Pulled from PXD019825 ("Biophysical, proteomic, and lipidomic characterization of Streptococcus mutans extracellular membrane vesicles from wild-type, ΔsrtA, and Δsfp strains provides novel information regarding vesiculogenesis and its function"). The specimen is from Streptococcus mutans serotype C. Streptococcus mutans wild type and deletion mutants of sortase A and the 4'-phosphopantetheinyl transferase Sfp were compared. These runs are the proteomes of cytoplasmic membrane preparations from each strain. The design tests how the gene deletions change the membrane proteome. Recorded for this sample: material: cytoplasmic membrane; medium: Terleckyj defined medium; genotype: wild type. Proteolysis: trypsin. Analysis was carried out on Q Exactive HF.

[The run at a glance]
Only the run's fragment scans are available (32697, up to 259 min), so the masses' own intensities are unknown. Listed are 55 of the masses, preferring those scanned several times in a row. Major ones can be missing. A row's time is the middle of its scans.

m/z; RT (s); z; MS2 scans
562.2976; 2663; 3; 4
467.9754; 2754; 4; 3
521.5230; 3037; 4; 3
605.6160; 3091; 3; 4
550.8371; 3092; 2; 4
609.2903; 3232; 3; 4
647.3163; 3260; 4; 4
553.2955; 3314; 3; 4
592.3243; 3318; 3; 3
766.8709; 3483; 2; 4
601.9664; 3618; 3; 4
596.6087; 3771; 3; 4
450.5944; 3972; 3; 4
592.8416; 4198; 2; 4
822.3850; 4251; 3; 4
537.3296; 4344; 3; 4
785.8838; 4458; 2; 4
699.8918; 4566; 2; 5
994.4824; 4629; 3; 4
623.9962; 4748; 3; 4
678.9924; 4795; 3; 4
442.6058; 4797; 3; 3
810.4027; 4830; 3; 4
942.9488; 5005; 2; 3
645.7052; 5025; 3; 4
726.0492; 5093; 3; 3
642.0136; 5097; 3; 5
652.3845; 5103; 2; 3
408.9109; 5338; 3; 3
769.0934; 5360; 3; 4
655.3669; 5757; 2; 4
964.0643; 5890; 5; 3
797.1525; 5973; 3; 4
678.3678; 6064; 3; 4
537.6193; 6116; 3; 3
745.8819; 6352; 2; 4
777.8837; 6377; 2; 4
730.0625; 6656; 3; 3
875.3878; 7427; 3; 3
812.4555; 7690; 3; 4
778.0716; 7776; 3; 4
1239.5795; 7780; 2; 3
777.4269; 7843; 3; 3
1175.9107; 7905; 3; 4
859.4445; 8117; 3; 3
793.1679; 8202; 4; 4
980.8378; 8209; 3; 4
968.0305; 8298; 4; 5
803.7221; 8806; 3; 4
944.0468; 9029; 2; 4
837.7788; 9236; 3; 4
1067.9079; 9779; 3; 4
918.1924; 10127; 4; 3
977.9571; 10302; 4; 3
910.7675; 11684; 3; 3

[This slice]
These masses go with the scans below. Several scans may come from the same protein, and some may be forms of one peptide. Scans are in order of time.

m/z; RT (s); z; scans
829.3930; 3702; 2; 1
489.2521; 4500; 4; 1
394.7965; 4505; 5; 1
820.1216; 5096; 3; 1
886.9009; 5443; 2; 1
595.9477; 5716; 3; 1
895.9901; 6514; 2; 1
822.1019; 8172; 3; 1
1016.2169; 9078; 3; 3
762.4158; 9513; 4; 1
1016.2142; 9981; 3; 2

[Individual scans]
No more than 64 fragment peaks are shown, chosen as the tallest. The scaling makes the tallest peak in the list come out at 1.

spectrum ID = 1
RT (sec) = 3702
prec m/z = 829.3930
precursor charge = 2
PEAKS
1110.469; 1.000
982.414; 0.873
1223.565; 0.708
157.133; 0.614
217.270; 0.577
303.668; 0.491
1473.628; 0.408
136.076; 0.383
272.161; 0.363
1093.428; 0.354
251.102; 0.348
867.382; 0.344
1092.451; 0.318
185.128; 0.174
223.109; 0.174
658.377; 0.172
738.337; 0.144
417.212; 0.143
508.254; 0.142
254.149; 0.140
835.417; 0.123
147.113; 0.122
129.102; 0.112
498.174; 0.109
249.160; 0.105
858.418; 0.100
Interpretation: AISYLQDETETMTR
Assignment confidence: 99%
Next best: none
Source protein: Aldehyde-alcohol dehydrogenase (adhE, A0AAX1K2M4)
Fragment matches: 136.08 (imm. Y); 157.13 (a2); 185.13 (b2); 223.11 (int. SY-CO); 251.10 (int. SY); 254.15 (b3-H2O); 272.16 (b3); 417.21 (b4-H2O); 508.25 (y4); 738.34 (y6); 867.38 (y7); 982.41 (y8); 1092.45 (y9-H2O); 1093.43 (y9-NH3); 1110.47 (y9); 1223.57 (y10); 1473.63 (y12)

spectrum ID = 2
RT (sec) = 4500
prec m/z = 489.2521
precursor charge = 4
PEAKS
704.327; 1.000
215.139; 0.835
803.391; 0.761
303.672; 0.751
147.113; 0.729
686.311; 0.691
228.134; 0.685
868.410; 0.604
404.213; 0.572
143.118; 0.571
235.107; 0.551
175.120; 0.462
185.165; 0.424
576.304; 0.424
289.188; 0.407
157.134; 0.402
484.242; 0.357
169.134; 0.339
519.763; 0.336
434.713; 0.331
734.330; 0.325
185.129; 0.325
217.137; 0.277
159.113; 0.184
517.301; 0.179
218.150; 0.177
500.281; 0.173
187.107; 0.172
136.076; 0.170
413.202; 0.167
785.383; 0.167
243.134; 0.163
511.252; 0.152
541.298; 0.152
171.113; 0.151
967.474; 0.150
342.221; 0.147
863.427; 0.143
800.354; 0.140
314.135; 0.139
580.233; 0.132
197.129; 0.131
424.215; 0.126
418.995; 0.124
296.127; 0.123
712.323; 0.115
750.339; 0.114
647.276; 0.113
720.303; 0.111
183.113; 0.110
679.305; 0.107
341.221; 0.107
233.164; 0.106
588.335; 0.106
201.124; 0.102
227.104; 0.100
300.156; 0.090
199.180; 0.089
Interpretation: not identified

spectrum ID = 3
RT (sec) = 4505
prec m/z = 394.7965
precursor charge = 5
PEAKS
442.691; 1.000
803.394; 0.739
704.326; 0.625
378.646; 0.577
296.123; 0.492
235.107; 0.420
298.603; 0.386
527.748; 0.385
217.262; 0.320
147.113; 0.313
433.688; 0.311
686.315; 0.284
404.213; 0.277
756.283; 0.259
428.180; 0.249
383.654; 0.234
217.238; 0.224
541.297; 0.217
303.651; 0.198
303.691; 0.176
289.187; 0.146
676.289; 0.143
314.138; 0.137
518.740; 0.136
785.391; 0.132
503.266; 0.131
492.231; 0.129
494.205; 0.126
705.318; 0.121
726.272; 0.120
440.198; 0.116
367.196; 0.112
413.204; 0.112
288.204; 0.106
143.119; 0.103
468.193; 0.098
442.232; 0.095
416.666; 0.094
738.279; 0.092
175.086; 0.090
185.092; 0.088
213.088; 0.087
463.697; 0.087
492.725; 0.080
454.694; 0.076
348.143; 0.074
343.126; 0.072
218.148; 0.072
Interpretation: DFKPDTVIAVGGGSALDAAK, carrying a calcium ion in place of two protons (+37.947 Da) at an undetermined site
Assignment confidence: 40%
Next best: none
Source protein: Aldehyde-alcohol dehydrogenase (adhE, A0AAX1K2M4), if the peptide is right
Fragment matches: 147.11 (y1); 185.09 (int. PD-CO); 213.09 (int. PD); 218.15 (y2); 235.11 (a2); 289.19 (y3); 413.20 (int. PDTV); 433.69 (y10-H2O²⁺); 442.23 (int. KPDT); 442.69 (y10²⁺); 492.23 (y11²⁺); 518.74 (y12-H2O²⁺); 527.75 (y12²⁺); 686.32 (b6-H2O); 704.33 (b6); 785.39 (b7-H2O); 803.39 (b7)

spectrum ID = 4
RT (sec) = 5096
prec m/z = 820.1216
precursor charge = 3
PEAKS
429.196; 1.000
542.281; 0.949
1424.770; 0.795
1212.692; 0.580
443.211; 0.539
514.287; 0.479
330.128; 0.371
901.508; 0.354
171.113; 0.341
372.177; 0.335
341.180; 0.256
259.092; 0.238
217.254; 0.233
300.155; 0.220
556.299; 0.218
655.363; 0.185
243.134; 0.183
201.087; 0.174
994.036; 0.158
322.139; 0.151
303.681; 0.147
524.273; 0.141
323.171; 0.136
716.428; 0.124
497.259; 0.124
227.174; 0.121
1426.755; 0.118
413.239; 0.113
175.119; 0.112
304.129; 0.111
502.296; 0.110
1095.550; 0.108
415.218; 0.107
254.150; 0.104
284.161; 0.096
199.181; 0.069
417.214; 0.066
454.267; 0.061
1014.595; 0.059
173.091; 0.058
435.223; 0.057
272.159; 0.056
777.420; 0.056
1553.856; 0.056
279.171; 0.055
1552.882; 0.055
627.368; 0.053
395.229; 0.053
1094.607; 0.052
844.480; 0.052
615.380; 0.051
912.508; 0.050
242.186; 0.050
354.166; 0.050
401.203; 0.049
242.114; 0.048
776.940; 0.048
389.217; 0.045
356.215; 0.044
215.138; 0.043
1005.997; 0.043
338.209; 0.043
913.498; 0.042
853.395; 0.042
Interpretation: VATSIYGTIKPDPTLGQTIE(me)IAR
Assignment confidence: 85%
Next best: none
Source protein: Aldehyde-alcohol dehydrogenase (adhE, A0AAX1K2M4)
Fragment matches: 171.11 (b2); 175.12 (y1); 254.15 (b3-H2O); 272.16 (b3); 304.13 (int. YGT-H2O); 322.14 (int. YGT); 341.18 (b4-H2O); 435.22 (int. IYGT); 454.27 (b5-H2O); 502.30 (y4); 524.27 (int. PDPTL); 615.38 (y5); 655.36 (y12-H2O²⁺); 716.43 (y6); 776.94 (y14²⁺); 844.48 (y7); 901.51 (y8); 912.51 (y17²⁺); 913.50 (b18-H2O²⁺); 994.04 (y18²⁺); 1014.60 (y9); 1212.69 (y11); 1424.77 (y13); 1426.76 (b14-H2O); 1552.88 (y14)

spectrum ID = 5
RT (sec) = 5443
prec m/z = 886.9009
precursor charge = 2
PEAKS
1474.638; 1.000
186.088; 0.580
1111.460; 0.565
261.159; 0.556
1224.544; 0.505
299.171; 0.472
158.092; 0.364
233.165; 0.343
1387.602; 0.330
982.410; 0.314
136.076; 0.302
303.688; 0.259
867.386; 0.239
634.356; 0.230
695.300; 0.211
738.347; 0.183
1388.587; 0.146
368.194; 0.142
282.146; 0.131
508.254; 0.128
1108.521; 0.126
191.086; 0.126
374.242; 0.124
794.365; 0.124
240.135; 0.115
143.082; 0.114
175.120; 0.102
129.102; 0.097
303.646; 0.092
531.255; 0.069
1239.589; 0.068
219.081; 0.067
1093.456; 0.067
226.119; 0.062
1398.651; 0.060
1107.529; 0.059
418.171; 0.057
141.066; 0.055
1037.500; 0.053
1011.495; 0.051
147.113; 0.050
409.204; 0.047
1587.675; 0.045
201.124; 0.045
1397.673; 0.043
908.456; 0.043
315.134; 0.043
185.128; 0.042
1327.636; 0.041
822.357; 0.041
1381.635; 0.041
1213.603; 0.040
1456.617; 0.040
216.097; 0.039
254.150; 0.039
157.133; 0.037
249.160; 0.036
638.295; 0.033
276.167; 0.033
Compared with scan 1, this peptide measures about 115.02 Da heavier. Recurring here: that scan's y4, y6, y7 and y8.
Interpretation: NAISYLQ(deam)DETETMTR
Assignment confidence: 99%
Next best: none
Source protein: Aldehyde-alcohol dehydrogenase (adhE, A0AAX1K2M4)
Fragment matches: 136.08 (imm. Y); 157.13 (int. AI-CO); 158.09 (a2); 175.12 (y1); 185.13 (int. AI); 186.09 (b2); 201.12 (int. IS); 276.17 (y2); 282.15 (b3-NH3); 299.17 (b3); 368.19 (b4-H2O); 508.25 (y4); 531.26 (b5-H2O); 738.35 (y6); 794.37 (y13²⁺); 867.39 (y7); 982.41 (y8); 1093.46 (y9-H2O); 1111.46 (y9); 1224.54 (y10); 1387.60 (y11); 1456.62 (y12-H2O); 1474.64 (y12)

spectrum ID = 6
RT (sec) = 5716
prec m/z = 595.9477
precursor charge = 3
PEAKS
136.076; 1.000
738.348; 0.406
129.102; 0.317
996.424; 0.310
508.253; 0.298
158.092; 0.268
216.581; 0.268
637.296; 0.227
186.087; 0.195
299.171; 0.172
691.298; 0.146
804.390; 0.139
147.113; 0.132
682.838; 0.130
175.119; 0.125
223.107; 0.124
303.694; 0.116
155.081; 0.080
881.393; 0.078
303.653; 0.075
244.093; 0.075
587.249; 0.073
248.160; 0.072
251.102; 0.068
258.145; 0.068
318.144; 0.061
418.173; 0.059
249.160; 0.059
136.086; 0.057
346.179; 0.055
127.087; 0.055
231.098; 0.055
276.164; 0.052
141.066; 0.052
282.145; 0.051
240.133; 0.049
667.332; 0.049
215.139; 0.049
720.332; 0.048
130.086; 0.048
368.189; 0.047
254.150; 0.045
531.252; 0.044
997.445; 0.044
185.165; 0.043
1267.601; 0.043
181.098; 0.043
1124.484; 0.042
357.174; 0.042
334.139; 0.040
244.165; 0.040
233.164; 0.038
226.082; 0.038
Relative to scan 5, the neutral mass is about 13.03 Da heavier. Shared peaks include scan 5's b2, b3, y1, y2, y4 and y6. Shifted by that mass: that scan's y9 to 1124.48.
Interpretation: NAISYLQDE(me)TETMTR
Assignment confidence: 80%
Next best: NAISYLQD(me)ETETMTR [5%]
Positional isomers that this scan does not fully resolve.
Source protein: Aldehyde-alcohol dehydrogenase (adhE, A0AAX1K2M4)
Fragment matches under the best match: 136.08 (imm. Y); 158.09 (a2); 175.12 (y1); 186.09 (b2); 223.11 (int. SY-CO); 231.10 (int. TE); 244.09 (int. QD); 251.10 (int. SY); 276.16 (y2); 282.15 (b3-NH3); 299.17 (b3); 357.17 (int. LQD); 368.19 (b4-H2O); 508.25 (y4); 531.25 (b5-H2O); 637.30 (y5); 720.33 (y6-H2O); 738.35 (y6); 881.39 (y7); 996.42 (y8); 1124.48 (y9)

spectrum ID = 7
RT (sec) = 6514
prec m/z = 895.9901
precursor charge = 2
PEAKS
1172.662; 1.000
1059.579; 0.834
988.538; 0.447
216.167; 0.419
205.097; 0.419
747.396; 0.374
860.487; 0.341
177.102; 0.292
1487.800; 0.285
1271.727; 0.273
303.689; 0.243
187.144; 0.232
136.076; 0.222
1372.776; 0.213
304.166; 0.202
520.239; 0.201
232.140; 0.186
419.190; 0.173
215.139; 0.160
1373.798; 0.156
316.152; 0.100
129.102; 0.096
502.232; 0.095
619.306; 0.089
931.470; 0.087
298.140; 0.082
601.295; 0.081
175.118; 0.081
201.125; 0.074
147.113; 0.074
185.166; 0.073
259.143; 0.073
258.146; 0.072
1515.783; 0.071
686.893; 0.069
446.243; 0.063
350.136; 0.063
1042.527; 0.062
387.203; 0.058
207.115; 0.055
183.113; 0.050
Interpretation: GFVDTVLAQLSLRDEK
Assignment confidence: 99%
Next best: none
Source protein: Aldehyde-alcohol dehydrogenase (adhE, A0AAX1K2M4)
Fragment matches: 129.10 (y1-H2O); 147.11 (y1); 177.10 (a2); 183.11 (int. TV-H2O); 201.13 (int. TV); 205.10 (b2); 258.15 (y2-H2O); 298.14 (int. VDT-H2O); 304.17 (b3); 316.15 (int. VDT); 419.19 (b4); 502.23 (b5-H2O); 520.24 (b5); 601.30 (b6-H2O); 619.31 (b6); 686.89 (y12²⁺); 747.40 (y6); 860.49 (y7); 988.54 (y8); 1059.58 (y9); 1172.66 (y10); 1271.73 (y11); 1372.78 (y12); 1487.80 (y13)

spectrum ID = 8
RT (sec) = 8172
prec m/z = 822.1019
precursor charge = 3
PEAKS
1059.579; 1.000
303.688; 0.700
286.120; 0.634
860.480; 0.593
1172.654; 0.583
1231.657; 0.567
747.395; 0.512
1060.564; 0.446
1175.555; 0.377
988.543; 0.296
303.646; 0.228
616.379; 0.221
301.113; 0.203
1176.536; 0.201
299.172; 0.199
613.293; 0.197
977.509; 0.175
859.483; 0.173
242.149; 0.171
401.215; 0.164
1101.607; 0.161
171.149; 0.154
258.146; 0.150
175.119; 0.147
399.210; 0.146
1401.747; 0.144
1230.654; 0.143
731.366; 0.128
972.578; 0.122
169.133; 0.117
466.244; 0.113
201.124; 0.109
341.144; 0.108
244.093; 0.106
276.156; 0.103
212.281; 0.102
Against scan 7, the neutral mass is about 673.32 Da heavier. Shared peaks include scan 7's y6, y7, y8, y9 and y10.
Interpretation: PGMLQFGFVDTVLAQLSLRDEK
Assignment confidence: 90%
Next best: none
Source protein: Aldehyde-alcohol dehydrogenase (adhE, A0AAX1K2M4)
Fragment matches: 201.12 (int. TV); 242.15 (int. LQ); 258.15 (y2-H2O); 276.16 (y2); 286.12 (b3); 399.21 (b4); 731.37 (b7); 747.40 (y6); 860.48 (y7); 977.51 (b9); 988.54 (y8); 1059.58 (y9); 1172.65 (y10); 1175.56 (b11-H2O); 1176.54 (b11-NH3)

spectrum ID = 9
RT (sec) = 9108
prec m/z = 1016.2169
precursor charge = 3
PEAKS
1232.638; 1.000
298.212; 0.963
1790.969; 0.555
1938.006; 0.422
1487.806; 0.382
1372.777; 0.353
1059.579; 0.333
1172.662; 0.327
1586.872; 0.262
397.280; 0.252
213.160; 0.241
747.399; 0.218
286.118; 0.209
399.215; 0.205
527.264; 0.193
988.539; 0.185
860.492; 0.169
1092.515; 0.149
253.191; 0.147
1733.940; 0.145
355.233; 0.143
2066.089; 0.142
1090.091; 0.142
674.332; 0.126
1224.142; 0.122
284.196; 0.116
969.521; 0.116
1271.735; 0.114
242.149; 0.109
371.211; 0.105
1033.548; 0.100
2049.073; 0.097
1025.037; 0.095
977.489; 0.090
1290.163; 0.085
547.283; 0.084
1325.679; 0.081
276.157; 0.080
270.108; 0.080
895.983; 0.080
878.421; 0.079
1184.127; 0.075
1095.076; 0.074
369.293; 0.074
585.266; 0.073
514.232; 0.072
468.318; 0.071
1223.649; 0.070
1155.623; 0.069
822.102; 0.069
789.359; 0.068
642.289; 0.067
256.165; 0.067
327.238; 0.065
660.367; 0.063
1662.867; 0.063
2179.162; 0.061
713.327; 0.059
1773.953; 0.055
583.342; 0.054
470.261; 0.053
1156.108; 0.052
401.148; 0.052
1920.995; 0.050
Against scan 8, the neutral mass is about 582.35 Da heavier. Recurring here: that scan's y2, y6, y8, y9 and y10.
Interpretation: AIIVADPGMLQFGFVDTVLAQLSLRDEK
Assignment confidence: 99%
Next best: none
Source protein: Aldehyde-alcohol dehydrogenase (adhE, A0AAX1K2M4)
Fragment matches: 213.16 (int. IV); 242.15 (int. LQ); 270.11 (int. DPG); 276.16 (y2); 284.20 (int. IVA); 298.21 (b3); 397.28 (b4); 401.15 (int. DPGM); 468.32 (b5); 527.26 (int. PGMLQ); 547.28 (y4); 583.34 (b6); 660.37 (y5); 674.33 (int. PGMLQF); 747.40 (y6); 895.98 (y16²⁺); 969.52 (y17²⁺); 988.54 (y8); 1025.04 (y18-NH3²⁺); 1033.55 (y18²⁺); 1059.58 (y9); 1090.09 (y19²⁺); 1172.66 (y10); 1184.13 (y21²⁺); 1223.65 (y22-H2O²⁺); 1224.14 (y22-NH3²⁺); 1232.64 (y22²⁺); 1271.74 (y11); 1290.16 (y23²⁺); 1325.68 (y24²⁺); 1372.78 (y12); 1487.81 (y13); 1586.87 (y14); 1733.94 (y15); 1790.97 (y16); 1921.00 (y17-NH3); 2049.07 (y18-NH3); 2066.09 (y18); 2179.16 (y19)

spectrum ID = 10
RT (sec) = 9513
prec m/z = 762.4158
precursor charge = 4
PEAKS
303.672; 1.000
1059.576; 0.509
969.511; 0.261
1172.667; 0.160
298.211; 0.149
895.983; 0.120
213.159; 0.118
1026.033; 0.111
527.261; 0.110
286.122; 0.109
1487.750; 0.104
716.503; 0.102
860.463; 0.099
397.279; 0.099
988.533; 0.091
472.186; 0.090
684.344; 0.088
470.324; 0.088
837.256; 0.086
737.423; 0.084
Same neutral mass as scan 9, at another charge, but 7 min later. Shared peaks include that scan's b3, b4, y8, y9, y10, y16²⁺ and y17²⁺.
Interpretation: AIIVADPGMLQFGFVDTVLAQLSLRDEK
Assignment confidence: 90%
Next best: none
Source protein: Aldehyde-alcohol dehydrogenase (adhE, A0AAX1K2M4)
Fragment matches: 213.16 (int. IV); 286.12 (int. PGM); 298.21 (b3); 397.28 (b4); 527.26 (int. PGMLQ); 737.42 (b8); 895.98 (y16²⁺); 969.51 (y17²⁺); 988.53 (y8); 1059.58 (y9); 1172.67 (y10)

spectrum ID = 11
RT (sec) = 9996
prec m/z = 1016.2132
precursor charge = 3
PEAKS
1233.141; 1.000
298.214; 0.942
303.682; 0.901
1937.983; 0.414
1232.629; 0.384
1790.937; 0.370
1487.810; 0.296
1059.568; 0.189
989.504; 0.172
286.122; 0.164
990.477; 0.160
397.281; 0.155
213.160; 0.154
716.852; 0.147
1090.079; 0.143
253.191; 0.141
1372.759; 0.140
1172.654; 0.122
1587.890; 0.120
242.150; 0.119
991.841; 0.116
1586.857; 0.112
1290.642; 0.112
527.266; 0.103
The same precursor as scan 9, but 15 min later. Recurring here: that scan's y9, y10, y12, y13, y14, y16, y19²⁺ and y22²⁺.
Interpretation: AIIVADPGMLQFGFVDTVLAQLSLRDEK
Assignment confidence: 90%
Next best: none
Source protein: Aldehyde-alcohol dehydrogenase (adhE, A0AAX1K2M4)
Fragment matches: 298.21 (b3); 397.28 (b4); 1059.57 (y9); 1090.08 (y19²⁺); 1172.65 (y10); 1232.63 (y22²⁺); 1233.14 (y22²⁺ 13C); 1372.76 (y12); 1487.81 (y13); 1586.86 (y14); 1790.94 (y16); 1937.98 (y17)

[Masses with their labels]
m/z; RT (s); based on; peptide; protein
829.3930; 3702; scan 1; AISYLQDETETMTR; adhE
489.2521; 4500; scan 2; unknown; -
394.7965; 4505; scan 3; DFKPDTVIAVGGGSALDAAK with a calcium ion in place of two protons (+37.947 Da); the site is not settled (only a guess); adhE, if the peptide is right
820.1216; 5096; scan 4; VATSIYGTIKPDPTLGQTIE(me)IAR; adhE
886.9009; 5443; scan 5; NAISYLQ(deam)DETETMTR; adhE
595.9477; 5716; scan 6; NAISYLQDE(me)TETMTR (site uncertain); adhE
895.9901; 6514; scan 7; GFVDTVLAQLSLRDEK; adhE
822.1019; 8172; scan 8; PGMLQFGFVDTVLAQLSLRDEK; adhE
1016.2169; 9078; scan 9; AIIVADPGMLQFGFVDTVLAQLSLRDEK; adhE
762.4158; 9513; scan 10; AIIVADPGMLQFGFVDTVLAQLSLRDEK; adhE
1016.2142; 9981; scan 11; AIIVADPGMLQFGFVDTVLAQLSLRDEK; adhE

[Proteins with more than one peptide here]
- Scans 1, 4, 5, 6, 7, 8, 9, 10 and 11: 6 peptides of Aldehyde-alcohol dehydrogenase (adhE, A0AAX1K2M4). These scans cover residues 476-541 of its 889 residues. Scan 3 may belong here too.